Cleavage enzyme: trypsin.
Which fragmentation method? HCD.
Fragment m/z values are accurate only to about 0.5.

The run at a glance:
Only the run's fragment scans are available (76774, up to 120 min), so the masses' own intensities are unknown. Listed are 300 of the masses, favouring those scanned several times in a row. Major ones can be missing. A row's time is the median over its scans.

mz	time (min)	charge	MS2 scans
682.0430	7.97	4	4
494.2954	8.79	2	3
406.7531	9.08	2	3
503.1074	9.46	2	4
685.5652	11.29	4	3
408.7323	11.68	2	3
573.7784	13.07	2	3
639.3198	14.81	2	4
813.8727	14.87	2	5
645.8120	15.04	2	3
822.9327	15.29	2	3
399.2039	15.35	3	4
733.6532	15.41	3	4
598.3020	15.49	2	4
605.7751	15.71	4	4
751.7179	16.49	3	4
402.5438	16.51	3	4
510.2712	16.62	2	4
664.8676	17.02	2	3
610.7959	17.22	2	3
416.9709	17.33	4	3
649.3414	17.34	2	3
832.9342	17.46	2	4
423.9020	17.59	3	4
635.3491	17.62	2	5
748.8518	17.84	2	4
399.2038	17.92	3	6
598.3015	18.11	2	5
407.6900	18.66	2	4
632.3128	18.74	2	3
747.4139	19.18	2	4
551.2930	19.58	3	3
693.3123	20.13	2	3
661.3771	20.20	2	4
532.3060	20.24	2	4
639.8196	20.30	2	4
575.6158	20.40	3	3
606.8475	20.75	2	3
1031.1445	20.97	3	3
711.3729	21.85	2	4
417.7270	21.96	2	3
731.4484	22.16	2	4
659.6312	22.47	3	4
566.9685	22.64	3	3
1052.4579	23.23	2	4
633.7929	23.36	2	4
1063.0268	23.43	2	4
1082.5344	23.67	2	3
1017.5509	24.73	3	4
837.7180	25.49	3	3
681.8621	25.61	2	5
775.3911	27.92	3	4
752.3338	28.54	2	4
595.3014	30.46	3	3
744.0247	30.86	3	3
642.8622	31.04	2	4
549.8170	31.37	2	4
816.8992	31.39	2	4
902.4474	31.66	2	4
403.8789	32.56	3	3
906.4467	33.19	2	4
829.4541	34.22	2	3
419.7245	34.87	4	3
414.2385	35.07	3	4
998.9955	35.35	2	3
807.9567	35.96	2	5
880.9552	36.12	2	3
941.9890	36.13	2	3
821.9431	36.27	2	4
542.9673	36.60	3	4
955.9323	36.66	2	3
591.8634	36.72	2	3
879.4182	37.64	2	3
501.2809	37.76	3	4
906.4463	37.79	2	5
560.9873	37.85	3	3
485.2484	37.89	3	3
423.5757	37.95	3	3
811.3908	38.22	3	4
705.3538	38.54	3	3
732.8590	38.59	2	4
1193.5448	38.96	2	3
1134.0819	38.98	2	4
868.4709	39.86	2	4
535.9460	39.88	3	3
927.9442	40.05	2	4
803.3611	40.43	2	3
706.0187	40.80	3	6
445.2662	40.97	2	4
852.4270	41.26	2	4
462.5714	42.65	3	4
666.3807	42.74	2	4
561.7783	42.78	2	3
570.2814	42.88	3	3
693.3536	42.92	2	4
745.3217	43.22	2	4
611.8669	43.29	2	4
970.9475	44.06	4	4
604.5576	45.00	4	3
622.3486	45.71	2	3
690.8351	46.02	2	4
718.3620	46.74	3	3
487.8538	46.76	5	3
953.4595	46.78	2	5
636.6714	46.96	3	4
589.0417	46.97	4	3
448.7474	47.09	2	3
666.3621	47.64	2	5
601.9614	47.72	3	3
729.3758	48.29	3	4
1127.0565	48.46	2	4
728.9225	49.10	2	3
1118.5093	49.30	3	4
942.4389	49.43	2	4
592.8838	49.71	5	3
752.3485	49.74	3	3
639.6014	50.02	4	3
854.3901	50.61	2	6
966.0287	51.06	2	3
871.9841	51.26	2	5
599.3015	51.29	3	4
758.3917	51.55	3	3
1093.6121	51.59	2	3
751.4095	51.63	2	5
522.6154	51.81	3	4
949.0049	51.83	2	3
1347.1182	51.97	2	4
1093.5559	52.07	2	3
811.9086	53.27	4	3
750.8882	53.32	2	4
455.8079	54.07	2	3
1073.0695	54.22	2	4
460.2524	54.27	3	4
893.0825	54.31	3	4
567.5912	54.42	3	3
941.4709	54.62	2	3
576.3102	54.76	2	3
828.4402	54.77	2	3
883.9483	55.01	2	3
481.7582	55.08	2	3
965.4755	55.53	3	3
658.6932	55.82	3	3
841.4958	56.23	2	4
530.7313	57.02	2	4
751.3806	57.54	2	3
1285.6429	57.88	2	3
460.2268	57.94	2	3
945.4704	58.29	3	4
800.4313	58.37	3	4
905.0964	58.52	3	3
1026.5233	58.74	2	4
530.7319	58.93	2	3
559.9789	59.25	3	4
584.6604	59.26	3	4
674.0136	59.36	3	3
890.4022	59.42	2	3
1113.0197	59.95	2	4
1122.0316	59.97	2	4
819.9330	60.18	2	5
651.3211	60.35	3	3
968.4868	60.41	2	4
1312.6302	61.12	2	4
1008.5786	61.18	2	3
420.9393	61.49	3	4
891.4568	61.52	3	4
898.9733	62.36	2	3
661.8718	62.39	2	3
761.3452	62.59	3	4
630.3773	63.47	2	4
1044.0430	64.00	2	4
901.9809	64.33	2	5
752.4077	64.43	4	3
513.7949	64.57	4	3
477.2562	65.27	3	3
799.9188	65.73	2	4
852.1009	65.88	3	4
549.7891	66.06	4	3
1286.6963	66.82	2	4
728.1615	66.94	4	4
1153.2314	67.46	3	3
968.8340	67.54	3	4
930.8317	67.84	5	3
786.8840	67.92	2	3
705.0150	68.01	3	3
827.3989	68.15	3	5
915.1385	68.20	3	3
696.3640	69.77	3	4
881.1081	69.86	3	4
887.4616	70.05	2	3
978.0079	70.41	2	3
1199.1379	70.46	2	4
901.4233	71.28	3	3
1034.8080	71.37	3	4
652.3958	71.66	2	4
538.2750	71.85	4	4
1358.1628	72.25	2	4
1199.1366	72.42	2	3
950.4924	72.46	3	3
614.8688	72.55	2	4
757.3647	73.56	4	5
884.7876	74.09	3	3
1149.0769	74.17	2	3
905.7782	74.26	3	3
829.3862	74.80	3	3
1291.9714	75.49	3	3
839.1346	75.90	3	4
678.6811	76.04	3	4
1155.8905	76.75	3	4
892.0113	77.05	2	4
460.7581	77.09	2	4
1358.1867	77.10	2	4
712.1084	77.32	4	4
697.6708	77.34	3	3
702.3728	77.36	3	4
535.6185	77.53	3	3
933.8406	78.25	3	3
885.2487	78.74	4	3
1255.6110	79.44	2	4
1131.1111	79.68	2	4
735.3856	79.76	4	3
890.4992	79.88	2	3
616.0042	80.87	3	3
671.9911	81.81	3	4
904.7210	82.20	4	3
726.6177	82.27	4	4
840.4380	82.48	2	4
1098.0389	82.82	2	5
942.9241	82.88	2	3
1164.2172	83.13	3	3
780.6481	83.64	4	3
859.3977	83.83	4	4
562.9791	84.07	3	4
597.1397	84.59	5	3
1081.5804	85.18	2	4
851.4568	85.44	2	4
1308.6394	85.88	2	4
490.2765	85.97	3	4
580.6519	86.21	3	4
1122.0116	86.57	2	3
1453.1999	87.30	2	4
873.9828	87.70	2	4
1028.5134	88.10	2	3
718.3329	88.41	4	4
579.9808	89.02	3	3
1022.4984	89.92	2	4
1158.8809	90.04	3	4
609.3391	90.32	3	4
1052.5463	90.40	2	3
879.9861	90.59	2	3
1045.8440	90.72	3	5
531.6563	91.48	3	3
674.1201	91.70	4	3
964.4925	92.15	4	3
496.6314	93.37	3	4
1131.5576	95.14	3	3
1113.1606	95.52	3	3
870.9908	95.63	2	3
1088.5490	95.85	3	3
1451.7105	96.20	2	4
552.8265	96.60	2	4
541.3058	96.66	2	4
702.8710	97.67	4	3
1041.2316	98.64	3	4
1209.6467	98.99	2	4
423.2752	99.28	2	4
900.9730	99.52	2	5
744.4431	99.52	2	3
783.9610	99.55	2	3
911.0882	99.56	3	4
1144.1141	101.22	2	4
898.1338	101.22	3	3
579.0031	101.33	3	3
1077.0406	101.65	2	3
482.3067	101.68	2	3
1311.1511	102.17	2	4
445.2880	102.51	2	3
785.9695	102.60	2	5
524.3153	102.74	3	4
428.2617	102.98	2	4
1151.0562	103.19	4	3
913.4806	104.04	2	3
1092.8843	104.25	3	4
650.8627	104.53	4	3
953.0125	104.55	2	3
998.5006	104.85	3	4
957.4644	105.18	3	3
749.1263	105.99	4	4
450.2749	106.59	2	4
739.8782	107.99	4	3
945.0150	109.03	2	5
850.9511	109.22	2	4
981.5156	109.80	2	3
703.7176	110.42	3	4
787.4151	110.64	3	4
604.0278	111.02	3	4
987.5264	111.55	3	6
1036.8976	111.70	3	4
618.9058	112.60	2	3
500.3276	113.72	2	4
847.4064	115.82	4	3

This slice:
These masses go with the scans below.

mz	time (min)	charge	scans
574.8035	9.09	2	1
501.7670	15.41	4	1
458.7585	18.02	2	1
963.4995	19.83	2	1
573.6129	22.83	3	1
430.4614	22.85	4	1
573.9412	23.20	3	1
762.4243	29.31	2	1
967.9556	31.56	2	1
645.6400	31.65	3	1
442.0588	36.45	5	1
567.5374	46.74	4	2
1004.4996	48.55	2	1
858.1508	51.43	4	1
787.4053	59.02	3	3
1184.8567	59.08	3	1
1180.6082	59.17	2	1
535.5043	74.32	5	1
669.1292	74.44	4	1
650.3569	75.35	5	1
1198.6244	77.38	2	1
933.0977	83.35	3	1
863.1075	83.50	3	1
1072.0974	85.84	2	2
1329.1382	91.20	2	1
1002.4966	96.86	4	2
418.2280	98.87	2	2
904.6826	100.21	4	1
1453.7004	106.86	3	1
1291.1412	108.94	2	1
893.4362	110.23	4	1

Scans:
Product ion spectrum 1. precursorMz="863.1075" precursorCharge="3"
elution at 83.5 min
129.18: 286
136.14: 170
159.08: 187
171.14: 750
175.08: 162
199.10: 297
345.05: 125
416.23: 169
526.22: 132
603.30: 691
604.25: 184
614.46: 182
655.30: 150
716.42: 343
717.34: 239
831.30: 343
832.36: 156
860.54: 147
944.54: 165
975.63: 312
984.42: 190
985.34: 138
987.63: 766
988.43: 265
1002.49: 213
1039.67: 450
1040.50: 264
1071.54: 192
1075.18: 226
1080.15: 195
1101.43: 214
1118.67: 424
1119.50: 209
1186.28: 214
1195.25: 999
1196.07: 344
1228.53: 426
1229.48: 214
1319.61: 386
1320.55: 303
Fragment assignments:
  136.14 imm Y
  171.14 a2
  175.08 y1
  199.10 b2
  416.23 y7++
  526.22 b5-NH3 or y13+++
  603.30 y5
  604.25 y5 M+1
  716.42 y6
  831.30 y7
  832.36 y7 M+1
  944.54 y8
  984.42 b18-NH3++ or b18-H2O++
  987.63 y17++
  1071.54 y19-NH3++ or y19-H2O++
  1080.15 y19++
  1186.28 y21-H2O++
  1195.25 y21++
  1319.61 y11
  1320.55 y11 M+1
Candidate peptides:
#1 VVN[Deamidated]DNAPQTAKEPDYLDIPAFLR | 70%
#2 VVNDN[Deamidated]APQTAKEPDYLDIPAFLR | 20%
Positional isomers that this scan does not fully resolve.

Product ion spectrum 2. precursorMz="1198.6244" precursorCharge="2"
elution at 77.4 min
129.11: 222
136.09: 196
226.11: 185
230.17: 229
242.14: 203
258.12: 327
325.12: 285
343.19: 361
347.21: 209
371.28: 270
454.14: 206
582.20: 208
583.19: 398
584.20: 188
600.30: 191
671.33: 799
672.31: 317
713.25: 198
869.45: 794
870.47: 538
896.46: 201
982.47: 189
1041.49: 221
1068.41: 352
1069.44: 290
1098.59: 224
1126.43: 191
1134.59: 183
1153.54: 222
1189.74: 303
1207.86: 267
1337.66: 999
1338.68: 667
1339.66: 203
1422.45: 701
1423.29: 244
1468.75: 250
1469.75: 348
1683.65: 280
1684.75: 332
Fragment assignments:
  129.11 y1-H2O
  230.17 b2
  242.14 y2-H2O
  325.12 b3-H2O
  343.19 b3
  347.21 y3
  454.14 b4-NH3
  582.20 b5-H2O
  583.19 b5-NH3
  584.20 b5-NH3 M+1
  600.30 b5
  671.33 y6
  672.31 y6 M+1
  713.25 b6
  869.45 y8
  870.47 y8 M+1
  982.47 y9
  1041.49 b10-H2O
  1134.59 y21++
  1189.74 prec-H2O++
  1337.66 y12
  1338.68 y12 M+1
  1468.75 y13
  1683.65 y16
  1684.75 y16 M+1
Candidate peptides:
#1 QTIQELGGTMPEELPTPQVSIK | 99%

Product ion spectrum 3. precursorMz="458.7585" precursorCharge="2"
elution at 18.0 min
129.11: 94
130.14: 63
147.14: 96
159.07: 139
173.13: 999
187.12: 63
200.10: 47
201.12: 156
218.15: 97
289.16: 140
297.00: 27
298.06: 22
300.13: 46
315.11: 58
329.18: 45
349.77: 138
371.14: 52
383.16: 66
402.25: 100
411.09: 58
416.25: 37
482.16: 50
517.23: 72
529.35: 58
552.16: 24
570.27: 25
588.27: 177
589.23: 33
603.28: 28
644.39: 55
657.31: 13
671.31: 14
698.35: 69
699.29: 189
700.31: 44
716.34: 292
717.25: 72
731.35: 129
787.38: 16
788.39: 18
Fragment assignments:
  129.11 y1-H2O
  147.14 y1
  173.13 a2
  200.10 y2-H2O
  201.12 b2
  218.15 y2
  289.16 y3
  329.18 b3
  349.77 y7-H2O++
  383.16 b4-NH3
  402.25 y4
  517.23 y5
  570.27 y6-H2O
  588.27 y6
  589.23 y6 M+1
  698.35 y7-H2O
  699.29 b7
  700.31 b7 M+1
  716.34 y7
  717.25 y7 M+1
Candidate peptides:
#1 SIQADIAAK | 99%

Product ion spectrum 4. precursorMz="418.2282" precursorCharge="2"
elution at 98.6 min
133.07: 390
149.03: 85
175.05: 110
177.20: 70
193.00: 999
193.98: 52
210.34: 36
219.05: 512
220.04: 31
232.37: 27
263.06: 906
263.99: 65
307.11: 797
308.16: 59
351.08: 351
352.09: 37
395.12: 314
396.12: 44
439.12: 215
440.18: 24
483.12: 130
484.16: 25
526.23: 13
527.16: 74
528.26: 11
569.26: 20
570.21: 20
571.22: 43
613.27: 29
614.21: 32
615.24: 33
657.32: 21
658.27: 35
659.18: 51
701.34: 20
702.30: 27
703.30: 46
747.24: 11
Fragment assignments: -
Candidate peptides: none found

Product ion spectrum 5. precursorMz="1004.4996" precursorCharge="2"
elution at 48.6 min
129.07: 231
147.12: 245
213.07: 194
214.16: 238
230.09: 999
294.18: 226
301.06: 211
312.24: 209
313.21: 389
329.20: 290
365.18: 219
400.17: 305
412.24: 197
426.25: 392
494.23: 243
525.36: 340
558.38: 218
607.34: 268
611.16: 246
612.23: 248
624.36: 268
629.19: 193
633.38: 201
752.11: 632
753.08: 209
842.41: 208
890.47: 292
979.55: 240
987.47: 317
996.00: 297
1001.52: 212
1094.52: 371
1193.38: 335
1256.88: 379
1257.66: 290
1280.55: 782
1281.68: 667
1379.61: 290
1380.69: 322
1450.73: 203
Fragment assignments:
  129.07 y1-H2O
  147.12 y1
  213.07 b2-NH3
  230.09 b2
  294.18 y2
  301.06 a3
  312.24 b3-NH3
  329.20 b3
  365.18 y3
  426.25 b4-NH3
  494.23 y4
  558.38 b5
  607.34 y5
  611.16 b6-H2O
  612.23 b6-NH3
  629.19 b6
  979.55 y8
  1001.52 a10
  1094.52 y9
  1280.55 y11
  1281.68 y11 M+1
  1379.61 y12
  1450.73 y13
Candidate peptides:
#1 TQVNN[Deamidated]AVSVDEKDIEAFK | 55%
#2 TQVN[Deamidated]NAVSVDEKDIEAFK | 40%
Positional isomers that this scan does not fully resolve.

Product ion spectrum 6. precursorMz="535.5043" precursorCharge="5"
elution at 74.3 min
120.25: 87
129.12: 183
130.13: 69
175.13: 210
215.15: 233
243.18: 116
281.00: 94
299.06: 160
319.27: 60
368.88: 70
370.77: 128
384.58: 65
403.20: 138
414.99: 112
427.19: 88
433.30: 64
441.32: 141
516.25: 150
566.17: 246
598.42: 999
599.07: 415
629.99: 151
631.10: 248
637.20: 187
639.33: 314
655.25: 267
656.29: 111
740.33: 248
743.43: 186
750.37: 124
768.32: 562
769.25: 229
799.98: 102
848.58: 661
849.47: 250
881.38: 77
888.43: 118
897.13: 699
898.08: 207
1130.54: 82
Fragment assignments:
  175.13 y1
  215.15 a2
  243.18 b2
  384.58 b8++
  403.20 y3
  441.32 b9++
  516.25 y4
  566.17 y14+++ or y9++
  598.42 y15+++
  629.99 y10++ or y16-H2O+++
  639.33 b18+++
  740.33 a8 or y20+++
  743.43 y12++
  750.37 b8-H2O
  768.32 b8
  769.25 b8 M+1
  799.98 y13++
  848.58 y14++
  881.38 b9
  888.43 y7
  897.13 y15++
  1130.54 y9
Candidate peptides:
#1 IEGRPGASLPPLNLKELEKDLIDR | 99%

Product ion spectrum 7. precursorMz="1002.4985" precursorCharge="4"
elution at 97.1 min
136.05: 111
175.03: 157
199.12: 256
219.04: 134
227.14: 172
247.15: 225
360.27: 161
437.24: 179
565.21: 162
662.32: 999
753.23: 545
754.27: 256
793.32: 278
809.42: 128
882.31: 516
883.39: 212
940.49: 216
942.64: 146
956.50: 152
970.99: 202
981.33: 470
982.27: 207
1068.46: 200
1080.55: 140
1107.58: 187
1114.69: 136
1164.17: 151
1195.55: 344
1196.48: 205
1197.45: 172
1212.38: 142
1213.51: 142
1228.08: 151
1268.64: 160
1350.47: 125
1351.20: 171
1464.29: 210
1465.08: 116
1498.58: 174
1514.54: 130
Fragment assignments:
  175.03 y1
  199.12 a2
  219.04 y3++
  227.14 b2
  437.24 y3
  565.21 y4
  753.23 y6
  754.27 y6 M+1
  882.31 y7
  883.39 y7 M+1
  942.64 b18++
  981.33 y8
  982.27 y8 M+1
  1080.55 y9
  1107.58 b22++
  1164.17 b23++
  1195.55 y10
  1196.48 y10 M+1
  1228.08 b24++
  1268.64 b12-NH3
  1350.47 b26++
  1464.29 b28++
Candidate peptides:
#1 LIAEAMDKVGKEGVITVEDGTGLQDELDVVEGMQFDR | 90%

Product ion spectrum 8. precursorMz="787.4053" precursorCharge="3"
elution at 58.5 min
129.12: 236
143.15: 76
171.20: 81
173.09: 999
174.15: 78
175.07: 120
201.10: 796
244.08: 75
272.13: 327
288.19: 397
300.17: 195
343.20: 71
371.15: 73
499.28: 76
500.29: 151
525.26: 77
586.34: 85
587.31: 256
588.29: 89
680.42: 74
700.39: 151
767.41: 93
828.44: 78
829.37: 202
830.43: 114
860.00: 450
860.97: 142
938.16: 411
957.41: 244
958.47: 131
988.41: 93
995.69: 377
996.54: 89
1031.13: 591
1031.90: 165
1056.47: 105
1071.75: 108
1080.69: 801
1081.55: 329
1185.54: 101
Fragment assignments:
  173.09 a2
  175.07 y1
  201.10 b2
  244.08 b5++
  272.13 a3
  288.19 y2
  300.17 b3
  343.20 a4
  371.15 b4
  500.29 y4
  525.26 b6-H2O
  587.31 y5
  700.39 y6
  767.41 y13++
  829.37 y7
  830.43 y7 M+1
  860.00 y15++
  938.16 y17++
  957.41 y8
  958.47 y8 M+1
  995.69 y18++
  1031.13 y19++
  1056.47 y9
  1071.75 y20-H2O++
  1080.69 y20++
  1185.54 y10
Candidate peptides:
#1 TVVADGVGQGYKEVQEISPN[Deamidated]LR | 98%

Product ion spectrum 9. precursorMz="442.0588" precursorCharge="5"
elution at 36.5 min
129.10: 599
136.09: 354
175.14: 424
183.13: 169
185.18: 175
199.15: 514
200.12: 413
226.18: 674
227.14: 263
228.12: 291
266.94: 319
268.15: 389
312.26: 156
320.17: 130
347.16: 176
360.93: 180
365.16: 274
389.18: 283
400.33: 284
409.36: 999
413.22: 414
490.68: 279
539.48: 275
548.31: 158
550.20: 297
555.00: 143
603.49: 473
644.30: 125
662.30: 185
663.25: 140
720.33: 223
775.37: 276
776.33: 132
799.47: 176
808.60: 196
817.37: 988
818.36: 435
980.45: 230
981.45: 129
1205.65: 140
Fragment assignments:
  136.09 imm Y
  175.14 y1
  199.15 a2
  312.26 y2
  360.93 y6++
  409.36 y7++
  413.22 y3
  539.48 y14+++
  550.20 y4
  555.00 y9++
  603.49 y10++
  720.33 y6
  775.37 b7
  776.33 b7 M+1
  799.47 y14-H2O++ or y7-H2O
  808.60 y14++
  817.37 y7
  818.36 y7 M+1
  980.45 y8
  981.45 y8 M+1
  1205.65 y10
Candidate peptides:
#1 LLNIHPSLLPKYPGLHTHR | 99%

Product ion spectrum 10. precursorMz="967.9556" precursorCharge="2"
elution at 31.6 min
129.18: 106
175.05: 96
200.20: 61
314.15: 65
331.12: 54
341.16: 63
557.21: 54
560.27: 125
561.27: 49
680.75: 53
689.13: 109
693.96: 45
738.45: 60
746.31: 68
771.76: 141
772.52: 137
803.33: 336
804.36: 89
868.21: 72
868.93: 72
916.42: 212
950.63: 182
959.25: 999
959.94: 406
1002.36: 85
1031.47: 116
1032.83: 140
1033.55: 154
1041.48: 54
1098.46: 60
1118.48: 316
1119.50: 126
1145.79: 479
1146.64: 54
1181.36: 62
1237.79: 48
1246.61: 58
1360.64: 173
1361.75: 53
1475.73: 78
Fragment assignments:
  175.05 y1
  200.20 b2
  314.15 b3-NH3
  331.12 b3
  557.21 b5-H2O
  560.27 y5
  561.27 y5 M+1
  680.75 y12++
  689.13 b6
  738.45 y13++
  746.31 y6
  803.33 y7
  804.36 y7 M+1
  868.21 y15++
  916.42 y8
  959.25 prec-H2O++
  959.94 prec-NH3++
  1002.36 b9-NH3
  1031.47 y9
  1118.48 y10
  1119.50 y10 M+1
  1246.61 y11
  1360.64 y12
  1361.75 y12 M+1
  1475.73 y13
Candidate peptides:
#1 QAMEDNKSDIGWGSQIR | 99%

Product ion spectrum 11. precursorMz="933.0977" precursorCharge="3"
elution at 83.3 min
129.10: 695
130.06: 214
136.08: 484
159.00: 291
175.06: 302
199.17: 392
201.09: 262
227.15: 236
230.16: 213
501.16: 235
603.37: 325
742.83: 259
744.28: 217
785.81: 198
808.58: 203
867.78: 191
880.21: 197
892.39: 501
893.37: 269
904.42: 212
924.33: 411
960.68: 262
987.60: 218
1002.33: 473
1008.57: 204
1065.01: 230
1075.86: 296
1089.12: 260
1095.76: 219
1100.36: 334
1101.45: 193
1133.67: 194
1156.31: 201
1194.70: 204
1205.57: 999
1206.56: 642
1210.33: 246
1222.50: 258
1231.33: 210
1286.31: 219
Fragment assignments:
  136.08 imm Y
  175.06 y1
  501.16 b10++
  603.37 y11++
  892.39 y8
  893.37 y8 M+1
  1002.33 b19++
  1100.36 b11
  1101.45 b11 M+1
  1205.57 y11
  1206.56 y11 M+1
  1231.33 b12
Candidate peptides:
#1 GHAYVADN[Deamidated]GDVMFDVPTDPTYGVLSR | 70%

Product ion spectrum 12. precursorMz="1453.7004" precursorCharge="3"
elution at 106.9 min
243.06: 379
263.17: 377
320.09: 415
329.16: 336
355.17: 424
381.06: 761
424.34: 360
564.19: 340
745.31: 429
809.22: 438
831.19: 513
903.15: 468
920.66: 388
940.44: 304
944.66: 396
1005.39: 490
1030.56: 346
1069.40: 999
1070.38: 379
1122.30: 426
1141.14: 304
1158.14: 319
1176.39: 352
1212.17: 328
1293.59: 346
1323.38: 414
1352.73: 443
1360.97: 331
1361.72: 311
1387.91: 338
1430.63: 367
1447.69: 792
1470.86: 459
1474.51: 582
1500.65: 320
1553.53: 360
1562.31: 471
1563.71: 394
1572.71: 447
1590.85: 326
Fragment assignments:
  263.17 b2
  320.09 b3
  381.06 y3
  809.22 y8
  940.44 y9
  1069.40 y10
  1070.38 y10 M+1
  1323.38 y24++
  1447.69 prec-H2O+++
  1474.51 b26++
  1500.65 y27++
Candidate peptides:
#1 VYGLSLSEFFSEPEKPDEPQVVINQDDLIEMGSQGVSM[Oxidation]K selected as M+1 | 65%
#2 VYGLSLSEFFSEPEKPDEPQVVIN[Deamidated]QDDLIEMGSQGVSM[Oxidation]K | 10%
#3 VYGLSLSEFFSEPEKPDEPQ[Deamidated]VVINQDDLIEMGSQGVSM[Oxidation]K | 10%
The 1 Da shift has two readings: isotope or deamidation.

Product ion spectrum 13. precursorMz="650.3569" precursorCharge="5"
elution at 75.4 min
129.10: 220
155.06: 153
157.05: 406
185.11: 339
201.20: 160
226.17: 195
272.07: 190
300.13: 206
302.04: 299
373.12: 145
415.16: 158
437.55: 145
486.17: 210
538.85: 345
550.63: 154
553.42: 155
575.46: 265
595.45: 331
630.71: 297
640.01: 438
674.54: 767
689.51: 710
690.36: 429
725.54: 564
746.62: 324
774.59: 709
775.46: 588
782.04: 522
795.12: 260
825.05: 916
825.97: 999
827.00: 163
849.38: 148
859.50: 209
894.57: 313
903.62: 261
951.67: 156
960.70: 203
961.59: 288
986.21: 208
Fragment assignments:
  157.05 y1-H2O or b3++
  538.85 y9++
  553.42 y4
  595.45 y10++ or b6-NH3
  674.54 y12++
  725.54 b15++
  782.04 b16++
  795.12 y15++
  894.57 b19++
Candidate peptides:
#1 KIADALASAAGHLDDLPGALSALSDLHAHKLR | 90%

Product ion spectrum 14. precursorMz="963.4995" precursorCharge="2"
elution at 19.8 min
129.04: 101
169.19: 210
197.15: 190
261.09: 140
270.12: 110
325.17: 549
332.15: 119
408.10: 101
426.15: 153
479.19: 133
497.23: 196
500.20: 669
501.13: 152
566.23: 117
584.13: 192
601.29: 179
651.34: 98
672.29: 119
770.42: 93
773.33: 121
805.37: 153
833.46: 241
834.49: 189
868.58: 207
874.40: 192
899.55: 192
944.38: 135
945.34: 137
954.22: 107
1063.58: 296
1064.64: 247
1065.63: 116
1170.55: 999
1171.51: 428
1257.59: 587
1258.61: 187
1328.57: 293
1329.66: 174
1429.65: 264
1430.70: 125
Fragment assignments:
  129.04 y1-H2O
  261.09 y3
  270.12 b3
  332.15 y4
  479.19 b5-H2O
  497.23 b5
  500.20 y6
  501.13 y6 M+1
  601.29 y7
  651.34 b7-H2O
  672.29 y8
  770.42 y17-H2O++
  773.33 y9
  868.58 y19-H2O++
  874.40 y10
  1170.55 y13
  1171.51 y13 M+1
  1257.59 y14
  1258.61 y14 M+1
  1328.57 y15
  1329.66 y15 M+1
  1429.65 y16
  1430.70 y16 M+1
Candidate peptides:
#1 TAPVQTASPAQTTATPAAGGK | 99%

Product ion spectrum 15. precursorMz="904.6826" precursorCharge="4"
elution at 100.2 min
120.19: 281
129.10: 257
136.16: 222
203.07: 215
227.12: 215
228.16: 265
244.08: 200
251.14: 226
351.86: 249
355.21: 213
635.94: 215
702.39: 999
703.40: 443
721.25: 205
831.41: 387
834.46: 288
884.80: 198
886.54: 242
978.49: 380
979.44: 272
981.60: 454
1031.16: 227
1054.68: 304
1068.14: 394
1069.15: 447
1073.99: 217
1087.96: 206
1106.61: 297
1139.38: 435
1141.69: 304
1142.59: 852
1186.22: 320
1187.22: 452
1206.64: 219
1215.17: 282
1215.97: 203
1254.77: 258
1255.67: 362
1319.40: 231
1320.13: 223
Fragment assignments:
  120.19 imm F
  251.14 a2
  351.86 y6++
  702.39 y6
  703.40 y6 M+1
  831.41 y7
  978.49 y8
  979.44 y8 M+1
  1069.15 b18++
  1106.61 y9
  1142.59 b19++
  1255.67 b21++
  1319.40 b22++ or b11-H2O
Candidate peptides:
#1 FMELAFQHM[Oxidation]ADTADRLNEFPEQFEPLFGLR | 30%
#2 FM[Oxidation]ELAFQHMADTADRLNEFPEQFEPLFGLR | 30%
Positional isomers that this scan does not fully resolve.

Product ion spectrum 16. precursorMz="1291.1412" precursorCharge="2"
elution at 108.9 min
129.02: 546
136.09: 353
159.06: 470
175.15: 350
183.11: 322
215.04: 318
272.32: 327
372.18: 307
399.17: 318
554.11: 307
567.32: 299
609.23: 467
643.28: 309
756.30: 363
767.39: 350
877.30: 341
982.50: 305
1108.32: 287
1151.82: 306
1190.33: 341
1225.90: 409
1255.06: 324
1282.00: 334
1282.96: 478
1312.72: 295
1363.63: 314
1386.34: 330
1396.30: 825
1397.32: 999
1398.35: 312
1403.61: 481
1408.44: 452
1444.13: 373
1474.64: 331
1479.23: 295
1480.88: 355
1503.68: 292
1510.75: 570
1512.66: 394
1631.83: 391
Fragment assignments: -
Candidate peptides: not identified

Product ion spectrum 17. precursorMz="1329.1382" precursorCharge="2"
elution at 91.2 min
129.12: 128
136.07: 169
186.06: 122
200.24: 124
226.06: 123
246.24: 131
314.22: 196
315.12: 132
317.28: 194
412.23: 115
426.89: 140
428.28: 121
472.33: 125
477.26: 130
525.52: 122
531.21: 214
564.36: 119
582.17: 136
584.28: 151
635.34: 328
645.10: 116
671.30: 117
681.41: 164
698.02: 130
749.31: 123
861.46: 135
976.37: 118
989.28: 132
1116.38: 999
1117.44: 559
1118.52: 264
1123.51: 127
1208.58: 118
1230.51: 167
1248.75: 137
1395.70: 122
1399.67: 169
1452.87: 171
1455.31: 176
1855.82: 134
Fragment assignments:
  428.28 b5-NH3
  477.26 y4
  564.36 y5
  635.34 y6
  645.10 b7
  861.46 y8
  976.37 y9
  1123.51 y10
  1230.51 a13
  1399.67 y12
Candidate peptides:
#1 AAQSSVTASPQTEEFFDLIASSQSR | 90%

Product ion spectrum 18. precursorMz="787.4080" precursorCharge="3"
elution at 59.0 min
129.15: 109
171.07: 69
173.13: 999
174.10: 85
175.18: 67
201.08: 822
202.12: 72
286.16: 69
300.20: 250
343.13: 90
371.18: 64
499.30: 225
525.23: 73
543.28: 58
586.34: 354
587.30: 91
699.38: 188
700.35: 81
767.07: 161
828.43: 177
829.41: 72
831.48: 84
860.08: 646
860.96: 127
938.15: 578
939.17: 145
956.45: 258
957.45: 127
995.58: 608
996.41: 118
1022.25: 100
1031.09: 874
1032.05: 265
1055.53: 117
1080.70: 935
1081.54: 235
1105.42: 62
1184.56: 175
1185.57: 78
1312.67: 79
The same precursor as scan 8. A modification may sit on another residue here, which would move the fragments between the two sites. Shared peaks include that scan's b2, b3, b4, y15++, y17++, y18++, y19++ and y20++.
Fragment assignments:
  173.13 a2
  201.08 b2
  300.20 b3
  343.13 a4
  371.18 b4
  499.30 y4
  543.28 b6
  586.34 y5
  587.30 y5 M+1
  699.38 y6 or b8
  767.07 y13++ or b15++
  828.43 y7 or b9
  831.48 y14++ or b16++
  860.08 y15++
  938.15 y17++
  956.45 y8
  957.45 y8 M+1
  995.58 y18++
  1031.09 y19++
  1055.53 y9
  1080.70 y20++
  1184.56 y10
  1185.57 y10 M+1
  1312.67 y11
Candidate peptides:
#1 TVVADGVGQ[Deamidated]GYKEVQEISPNLR | 90%

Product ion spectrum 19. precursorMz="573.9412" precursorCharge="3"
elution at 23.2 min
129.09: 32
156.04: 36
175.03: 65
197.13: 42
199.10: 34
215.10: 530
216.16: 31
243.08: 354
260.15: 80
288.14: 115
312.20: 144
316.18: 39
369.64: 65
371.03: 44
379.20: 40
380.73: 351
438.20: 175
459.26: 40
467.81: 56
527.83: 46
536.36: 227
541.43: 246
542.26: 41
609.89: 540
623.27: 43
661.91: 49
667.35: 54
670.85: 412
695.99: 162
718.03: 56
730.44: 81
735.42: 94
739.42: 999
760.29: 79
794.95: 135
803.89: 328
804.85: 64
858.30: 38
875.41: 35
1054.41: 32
Fragment assignments:
  156.04 y1
  215.10 a2
  243.08 b2
  312.20 y2
  316.18 y4++
  380.73 y5++
  438.20 y6++
  609.89 y9++
  667.35 y10++
  695.99 y11++ or b12-H2O++
  730.44 y12-H2O++
  739.42 y12++
  760.29 y5
  794.95 y13-H2O++
  803.89 y13++
  858.30 y6-NH3
  875.41 y6
  1054.41 y8-NH3
Candidate peptides:
#1 IESGDFPVN[Deamidated]EYRRH | 99%

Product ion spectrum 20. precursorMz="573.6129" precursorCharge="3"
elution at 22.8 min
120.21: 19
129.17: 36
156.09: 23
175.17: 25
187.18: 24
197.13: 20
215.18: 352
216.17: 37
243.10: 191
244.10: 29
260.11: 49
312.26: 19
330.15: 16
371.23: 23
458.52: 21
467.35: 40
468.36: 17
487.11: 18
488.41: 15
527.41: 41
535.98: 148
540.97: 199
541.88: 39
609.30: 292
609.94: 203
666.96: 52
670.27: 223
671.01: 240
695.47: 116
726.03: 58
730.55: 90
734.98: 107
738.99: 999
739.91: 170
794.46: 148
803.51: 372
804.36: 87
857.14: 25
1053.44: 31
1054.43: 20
Relative to scan 19, this peptide measures about 0.98 Da lighter. Recurring here: that scan's b2, y1, y10++, y12++ and y13++.
Fragment assignments:
  120.21 imm F
  156.09 y1
  215.18 a2
  243.10 b2
  330.15 b3
  535.98 y8++ or b10-H2O++
  609.30 y9++
  666.96 y10++
  695.47 y11++ or b12-H2O++
  738.99 y12++
  794.46 y13-H2O++
  803.51 y13++
  1053.44 y8-NH3
  1054.43 y8-NH3 M+1
Candidate peptides:
#1 IESGDFPVNEYRRH | 99%

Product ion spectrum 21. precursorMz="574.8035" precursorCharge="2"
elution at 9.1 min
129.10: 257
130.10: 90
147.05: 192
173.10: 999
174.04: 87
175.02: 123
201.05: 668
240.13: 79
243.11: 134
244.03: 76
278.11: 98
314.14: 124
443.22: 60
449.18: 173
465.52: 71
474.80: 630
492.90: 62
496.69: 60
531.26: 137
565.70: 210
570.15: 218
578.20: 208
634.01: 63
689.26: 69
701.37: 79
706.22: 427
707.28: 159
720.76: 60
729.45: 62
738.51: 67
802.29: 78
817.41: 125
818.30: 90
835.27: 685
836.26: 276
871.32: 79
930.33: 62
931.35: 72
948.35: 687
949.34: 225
Fragment assignments:
  129.10 y1-H2O
  147.05 y1
  173.10 a2
  201.05 b2
  278.11 y2
  314.14 b3
  443.22 b4
  449.18 y4
  474.80 y8++
  531.26 y9++
  565.70 prec-H2O++
  578.20 y5
  689.26 y6-NH3
  706.22 y6
  707.28 y6 M+1
  729.45 a7
  817.41 y7-H2O
  835.27 y7
  836.26 y7 M+1
  871.32 b8
  930.33 y8-H2O
  931.35 y8-NH3
  948.35 y8
  949.34 y8 M+1
Candidate peptides:
#1 SLIEKEGNMK | 99%

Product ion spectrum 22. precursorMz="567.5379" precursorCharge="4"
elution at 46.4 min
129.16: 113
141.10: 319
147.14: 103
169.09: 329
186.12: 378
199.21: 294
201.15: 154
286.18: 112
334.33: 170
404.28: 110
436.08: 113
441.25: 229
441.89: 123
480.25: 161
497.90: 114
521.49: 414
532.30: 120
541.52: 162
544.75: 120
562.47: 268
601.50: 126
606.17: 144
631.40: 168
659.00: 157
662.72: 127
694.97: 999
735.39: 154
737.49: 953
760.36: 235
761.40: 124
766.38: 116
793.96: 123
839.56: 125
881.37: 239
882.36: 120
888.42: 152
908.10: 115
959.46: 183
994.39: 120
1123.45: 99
Fragment assignments:
  129.16 y1-H2O
  147.14 y1
  169.09 b2-NH3
  186.12 b2
  404.28 y4
  480.25 y9++
  532.30 y5
  544.75 y10++
  601.50 y11++
  631.40 y6
  659.00 y12++
  662.72 y18+++
  694.97 y19+++
  737.49 b7
  760.36 y7
  761.40 y7 M+1
  766.38 y14++
  839.56 y15++
  888.42 y8
  908.10 y16++
  959.46 y9
Candidate peptides:
#1 ANPGIHFDVDLEAQEVKAGEK | 99%

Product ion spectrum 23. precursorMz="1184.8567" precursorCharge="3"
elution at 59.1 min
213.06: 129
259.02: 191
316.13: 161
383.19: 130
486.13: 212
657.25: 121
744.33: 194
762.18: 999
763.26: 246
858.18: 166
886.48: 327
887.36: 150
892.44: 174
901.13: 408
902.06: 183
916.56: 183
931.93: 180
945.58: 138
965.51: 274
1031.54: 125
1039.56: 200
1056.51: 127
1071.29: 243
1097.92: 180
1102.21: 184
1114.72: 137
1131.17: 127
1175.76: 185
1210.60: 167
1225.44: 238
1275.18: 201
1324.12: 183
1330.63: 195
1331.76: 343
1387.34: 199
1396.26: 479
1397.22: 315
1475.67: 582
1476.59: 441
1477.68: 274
Fragment assignments:
  259.02 y2-H2O
  383.19 b3
  744.33 y7-H2O
  762.18 y7
  763.26 y7 M+1
  886.48 b8
  887.36 b8 M+1
  916.56 b16++
  965.51 b9-H2O
  1097.92 y19-H2O++
  1210.60 b21++
  1225.44 b11
  1275.18 b22++
  1331.76 b23++
  1387.34 b24-H2O++
  1396.26 b24++
Candidate peptides:
#1 LIRDGEAMPIEN[Deamidated]HLQLNDETEENQPDSGEEE | 45%
#2 LIRDGEAMPIENHLQ[Deamidated]LNDETEENQPDSGEEE | 20%
#3 LIRDGEAMPIENHLQLN[Deamidated]DETEENQPDSGEEE | 15%
Positional isomers that this scan does not fully resolve.

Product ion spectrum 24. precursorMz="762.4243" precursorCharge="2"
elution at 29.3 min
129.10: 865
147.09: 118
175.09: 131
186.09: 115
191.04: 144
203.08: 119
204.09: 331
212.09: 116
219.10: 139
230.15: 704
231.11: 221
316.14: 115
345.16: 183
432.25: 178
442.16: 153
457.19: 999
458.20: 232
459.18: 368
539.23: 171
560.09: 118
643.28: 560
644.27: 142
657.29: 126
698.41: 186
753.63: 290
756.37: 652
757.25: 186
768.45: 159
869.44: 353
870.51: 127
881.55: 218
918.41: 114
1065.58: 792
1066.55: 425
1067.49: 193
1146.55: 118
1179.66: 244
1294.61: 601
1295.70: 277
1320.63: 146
Fragment assignments:
  129.10 y1-H2O
  147.09 y1
  186.09 y2-H2O
  204.09 y2
  212.09 b2-H2O
  230.15 b2
  345.16 b3
  442.16 b4-NH3
  457.19 y5
  458.20 y5 M+1
  459.18 b4
  539.23 b5-NH3
  643.28 y7
  644.27 y7 M+1
  753.63 prec-H2O++
  756.37 y8
  757.25 y8 M+1
  768.45 b7
  869.44 y9
  870.51 y9 M+1
  881.55 b8
  1065.58 y11
  1066.55 y11 M+1
  1146.55 b11-H2O
  1179.66 y12
  1294.61 y13
  1295.70 y13 M+1
  1320.63 b13
Candidate peptides:
#1 TKN[Deamidated]NPVLIGEPGVGK | 98%

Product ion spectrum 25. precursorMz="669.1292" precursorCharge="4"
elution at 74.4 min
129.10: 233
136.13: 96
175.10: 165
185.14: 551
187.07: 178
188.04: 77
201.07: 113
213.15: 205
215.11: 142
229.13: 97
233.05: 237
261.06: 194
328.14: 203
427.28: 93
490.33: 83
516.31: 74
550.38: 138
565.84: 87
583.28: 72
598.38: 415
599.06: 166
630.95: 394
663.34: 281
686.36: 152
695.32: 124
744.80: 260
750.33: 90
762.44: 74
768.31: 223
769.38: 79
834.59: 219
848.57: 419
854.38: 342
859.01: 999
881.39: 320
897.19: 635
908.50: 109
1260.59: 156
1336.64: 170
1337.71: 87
Same neutral mass as scan 6, at another charge and at about the same time. The peaks in common include that scan's b8, b9, y1, y4, y14++, y15++ and y15+++.
Fragment assignments:
  175.10 y1
  215.11 a2
  229.13 b4++
  516.31 y4
  565.84 y9++
  598.38 y15+++
  630.95 y5
  663.34 b7-H2O
  686.36 y11++
  750.33 b8-H2O
  768.31 b8
  769.38 b8 M+1
  848.57 y14++
  854.38 y23+++
  881.39 b9
  897.19 y15++
Candidate peptides:
#1 IEGRPGASLPPLNLKELEKDLIDR | 90%

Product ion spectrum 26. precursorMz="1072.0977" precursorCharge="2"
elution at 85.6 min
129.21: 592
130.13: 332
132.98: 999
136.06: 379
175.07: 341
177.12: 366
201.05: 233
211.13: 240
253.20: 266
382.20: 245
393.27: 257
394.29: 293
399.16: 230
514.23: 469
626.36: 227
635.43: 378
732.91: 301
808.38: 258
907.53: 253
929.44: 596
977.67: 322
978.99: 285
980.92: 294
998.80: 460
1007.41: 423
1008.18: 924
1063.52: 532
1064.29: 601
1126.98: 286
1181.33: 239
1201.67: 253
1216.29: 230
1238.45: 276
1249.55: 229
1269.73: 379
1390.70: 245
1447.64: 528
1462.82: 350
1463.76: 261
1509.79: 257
Fragment assignments:
  253.20 b2-NH3
  382.20 b3-NH3
  399.16 b3
  635.43 y5
  998.80 b17++
  1063.52 prec-H2O++
  1249.55 b11-NH3
  1390.70 y12
Candidate peptides:
#1 LREILQTQGLNIEALFRE | 60%

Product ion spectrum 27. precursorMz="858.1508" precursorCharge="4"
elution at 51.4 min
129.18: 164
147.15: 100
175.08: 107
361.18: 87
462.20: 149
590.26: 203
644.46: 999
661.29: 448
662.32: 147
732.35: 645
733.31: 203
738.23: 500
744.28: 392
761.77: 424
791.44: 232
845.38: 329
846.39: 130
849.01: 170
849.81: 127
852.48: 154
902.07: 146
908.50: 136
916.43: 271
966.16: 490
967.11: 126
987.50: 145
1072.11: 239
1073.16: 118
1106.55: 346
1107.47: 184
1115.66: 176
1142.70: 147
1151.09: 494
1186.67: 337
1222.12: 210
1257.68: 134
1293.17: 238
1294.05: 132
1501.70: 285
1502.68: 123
Fragment assignments:
  175.08 y1
  361.18 y3
  462.20 y4
  590.26 y5
  644.46 y14++
  661.29 y6
  662.32 y6 M+1
  732.35 y7
  733.31 y7 M+1
  744.28 b19+++
  791.44 b21+++
  845.38 y8
  846.39 y8 M+1
  916.43 y9
  987.50 y10
  1072.11 b18++
  1106.55 b19-H2O++
  1115.66 b19++
  1151.09 b20++
  1186.67 b21++
  1222.12 b22++
  1257.68 b23++
  1293.17 b24++
Candidate peptides:
#1 MEAERLAQM[Oxidation]QQLSHQDDDSAAAAALAAQTGER | 70%
#2 M[Oxidation]EAERLAQMQQLSHQDDDSAAAAALAAQTGER | 20%
Positional isomers that this scan does not fully resolve.

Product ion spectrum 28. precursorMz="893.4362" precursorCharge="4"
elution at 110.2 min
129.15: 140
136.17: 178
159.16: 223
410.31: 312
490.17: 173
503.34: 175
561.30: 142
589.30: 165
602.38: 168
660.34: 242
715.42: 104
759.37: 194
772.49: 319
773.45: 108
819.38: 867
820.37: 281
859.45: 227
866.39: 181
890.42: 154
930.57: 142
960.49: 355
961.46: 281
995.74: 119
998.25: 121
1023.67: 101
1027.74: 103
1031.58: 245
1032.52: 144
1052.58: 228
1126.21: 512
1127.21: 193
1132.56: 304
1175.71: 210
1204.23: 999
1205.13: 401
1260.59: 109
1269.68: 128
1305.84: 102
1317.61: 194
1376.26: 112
Fragment assignments:
  410.31 y9++
  490.17 y5-NH3
  561.30 y6-NH3
  660.34 y15++
  819.38 y9
  820.37 y9 M+1
  890.42 y10
  995.74 b18++
  998.25 b30+++
  1052.58 b20++
  1126.21 b21++
  1132.56 b35+++
  1175.71 b22++
  1204.23 b23++
  1260.59 b24-H2O++
  1269.68 b24++
  1376.26 b27++
Candidate peptides:
#1 EIIDSRGNPTVEAEVHLEGGFVGMAAAPSGASTGSR selected as M+1 | 40%

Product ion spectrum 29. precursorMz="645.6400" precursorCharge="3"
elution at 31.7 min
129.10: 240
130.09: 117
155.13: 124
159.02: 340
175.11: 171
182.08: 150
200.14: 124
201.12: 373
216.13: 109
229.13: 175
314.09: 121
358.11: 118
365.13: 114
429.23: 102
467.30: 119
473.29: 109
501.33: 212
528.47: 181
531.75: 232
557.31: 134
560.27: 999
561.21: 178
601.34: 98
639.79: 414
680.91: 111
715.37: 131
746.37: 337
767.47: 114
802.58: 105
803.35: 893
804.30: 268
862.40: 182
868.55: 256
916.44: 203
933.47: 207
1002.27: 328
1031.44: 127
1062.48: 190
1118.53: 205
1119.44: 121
The same neutral mass as scan 10, at another charge and at about the same time. Recurring here: scan 10's y5, y6, y7, y8, y9, y10, y12++ and y15++.
Fragment assignments:
  159.02 imm W
  175.11 y1
  182.08 b2-H2O
  200.14 b2
  314.09 b3-NH3
  501.33 b9-H2O++
  560.27 y5
  561.21 y5 M+1
  639.79 prec-H2O+++
  680.91 y12++
  746.37 y6
  803.35 y7
  804.30 y7 M+1
  868.55 y15++
  916.44 y8
  1031.44 y9
  1118.53 y10
  1119.44 y10 M+1
Candidate peptides:
#1 QAMEDNKSDIGWGSQIR | 99%

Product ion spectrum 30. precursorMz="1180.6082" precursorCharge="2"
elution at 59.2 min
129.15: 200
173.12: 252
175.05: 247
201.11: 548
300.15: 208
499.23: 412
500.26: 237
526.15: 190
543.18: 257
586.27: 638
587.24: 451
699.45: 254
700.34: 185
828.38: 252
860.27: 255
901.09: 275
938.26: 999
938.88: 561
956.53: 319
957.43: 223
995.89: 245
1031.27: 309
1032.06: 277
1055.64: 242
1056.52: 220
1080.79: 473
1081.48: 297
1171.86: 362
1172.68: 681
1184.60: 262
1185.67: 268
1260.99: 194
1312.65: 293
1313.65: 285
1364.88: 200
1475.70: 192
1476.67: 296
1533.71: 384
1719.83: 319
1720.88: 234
Same neutral mass as scan 18, in a different charge state and at about the same time. A modification may sit on another residue here, which would move the fragments between the two sites. The peaks in common include that scan's b6, y4, y5, y15++, y17++, y18++, y19++ and y20++.
Fragment assignments:
  173.12 a2
  175.05 y1
  201.11 b2
  300.15 b3
  499.23 y4
  526.15 b6-NH3
  543.18 b6
  586.27 y5
  699.45 y6 or b8
  828.38 y7
  860.27 y15++
  938.26 y17++
  957.43 y8
  995.89 y18++
  1031.27 y19++
  1056.52 y9
  1080.79 y20++
  1171.86 prec-H2O++
  1185.67 y10
  1313.65 y11
  1476.67 y12
  1533.71 y13
Candidate peptides:
#1 TVVADGVGQGYKEVQ[Deamidated]EISPNLR | 80%
#2 TVVADGVGQ[Deamidated]GYKEVQEISPNLR | 5%
Positional isomers that this scan does not fully resolve.

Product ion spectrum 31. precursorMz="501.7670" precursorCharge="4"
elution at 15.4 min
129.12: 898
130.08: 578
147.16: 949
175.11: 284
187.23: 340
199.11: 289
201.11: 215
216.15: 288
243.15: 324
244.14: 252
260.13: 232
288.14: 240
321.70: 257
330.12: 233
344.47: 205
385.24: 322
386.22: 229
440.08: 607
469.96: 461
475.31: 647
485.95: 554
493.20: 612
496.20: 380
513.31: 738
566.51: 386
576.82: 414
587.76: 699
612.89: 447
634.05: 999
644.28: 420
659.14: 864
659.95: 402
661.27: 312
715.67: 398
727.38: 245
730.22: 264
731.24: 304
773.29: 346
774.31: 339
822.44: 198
Fragment assignments:
  129.12 y1-H2O
  147.16 y1
  216.15 a2
  260.13 y2
  288.14 y5++
  344.47 y6++ or b6++
  475.31 y4
  587.76 y16+++
  659.14 y12++ or b12++
  715.67 b13++
  727.38 y13++
  822.44 b15++
Candidate peptides:
#1 NEHGLHARPGTM[Oxidation]LVNTIK | 98%

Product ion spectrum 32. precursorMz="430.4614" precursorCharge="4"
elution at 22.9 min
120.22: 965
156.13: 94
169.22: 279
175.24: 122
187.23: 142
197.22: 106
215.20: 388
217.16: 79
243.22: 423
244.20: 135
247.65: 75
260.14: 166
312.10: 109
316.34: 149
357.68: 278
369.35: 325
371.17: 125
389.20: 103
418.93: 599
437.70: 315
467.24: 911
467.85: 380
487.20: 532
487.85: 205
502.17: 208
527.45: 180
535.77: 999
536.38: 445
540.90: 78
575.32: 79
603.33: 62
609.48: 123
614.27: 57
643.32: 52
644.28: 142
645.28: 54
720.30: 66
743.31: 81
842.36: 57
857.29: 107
The same neutral mass as scan 20, at another charge and at about the same time. Shared peaks include that scan's b2, y1 and y9++.
Fragment assignments:
  120.22 imm F
  156.13 y1
  215.20 a2
  243.22 b2
  312.10 y2
  316.34 y4++
  357.68 y8+++
  437.70 y6++
  487.20 y7++
  502.17 b5
  609.48 y9++
  614.27 y4-NH3
  743.31 y5-NH3
  857.29 y6-NH3
Candidate peptides:
#1 IESGDFPVNEYRRH | 99%

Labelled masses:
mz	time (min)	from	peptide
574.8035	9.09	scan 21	SLIEKEGNMK
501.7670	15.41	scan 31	NEHGLHARPGTM[Oxidation]LVNTIK
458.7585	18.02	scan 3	SIQADIAAK
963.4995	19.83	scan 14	TAPVQTASPAQTTATPAAGGK
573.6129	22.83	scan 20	IESGDFPVNEYRRH
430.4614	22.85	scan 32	IESGDFPVNEYRRH
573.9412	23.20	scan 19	IESGDFPVN[Deamidated]EYRRH
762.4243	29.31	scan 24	TKN[Deamidated]NPVLIGEPGVGK
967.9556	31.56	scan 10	QAMEDNKSDIGWGSQIR
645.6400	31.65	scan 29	QAMEDNKSDIGWGSQIR
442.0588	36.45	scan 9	LLNIHPSLLPKYPGLHTHR
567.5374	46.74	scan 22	ANPGIHFDVDLEAQEVKAGEK
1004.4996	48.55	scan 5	TQVNN[Deamidated]AVSVDEKDIEAFK (site uncertain)
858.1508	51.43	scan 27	MEAERLAQM[Oxidation]QQLSHQDDDSAAAAALAAQTGER (site uncertain)
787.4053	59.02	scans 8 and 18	TVVADGVGQGYKEVQEISPN[Deamidated]LR
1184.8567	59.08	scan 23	LIRDGEAMPIEN[Deamidated]HLQLNDETEENQPDSGEEE (only a guess)
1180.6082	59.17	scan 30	TVVADGVGQGYKEVQ[Deamidated]EISPNLR (site uncertain)
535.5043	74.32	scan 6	IEGRPGASLPPLNLKELEKDLIDR
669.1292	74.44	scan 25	IEGRPGASLPPLNLKELEKDLIDR
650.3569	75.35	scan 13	KIADALASAAGHLDDLPGALSALSDLHAHKLR
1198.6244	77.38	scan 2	QTIQELGGTMPEELPTPQVSIK
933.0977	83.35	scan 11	GHAYVADN[Deamidated]GDVMFDVPTDPTYGVLSR (uncertain)
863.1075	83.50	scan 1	VVN[Deamidated]DNAPQTAKEPDYLDIPAFLR (site uncertain)
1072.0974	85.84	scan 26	LREILQTQGLNIEALFRE (uncertain)
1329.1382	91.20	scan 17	AAQSSVTASPQTEEFFDLIASSQSR
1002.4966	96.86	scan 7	LIAEAMDKVGKEGVITVEDGTGLQDELDVVEGMQFDR
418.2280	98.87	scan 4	unknown
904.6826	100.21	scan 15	FMELAFQHM[Oxidation]ADTADRLNEFPEQFEPLFGLR (only a guess)
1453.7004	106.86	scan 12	VYGLSLSEFFSEPEKPDEPQVVINQDDLIEMGSQGVSM[Oxidation]K selected as M+1 (uncertain)
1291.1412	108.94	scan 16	unknown
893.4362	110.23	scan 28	EIIDSRGNPTVEAEVHLEGGFVGMAAAPSGASTGSR selected as M+1 (only a guess)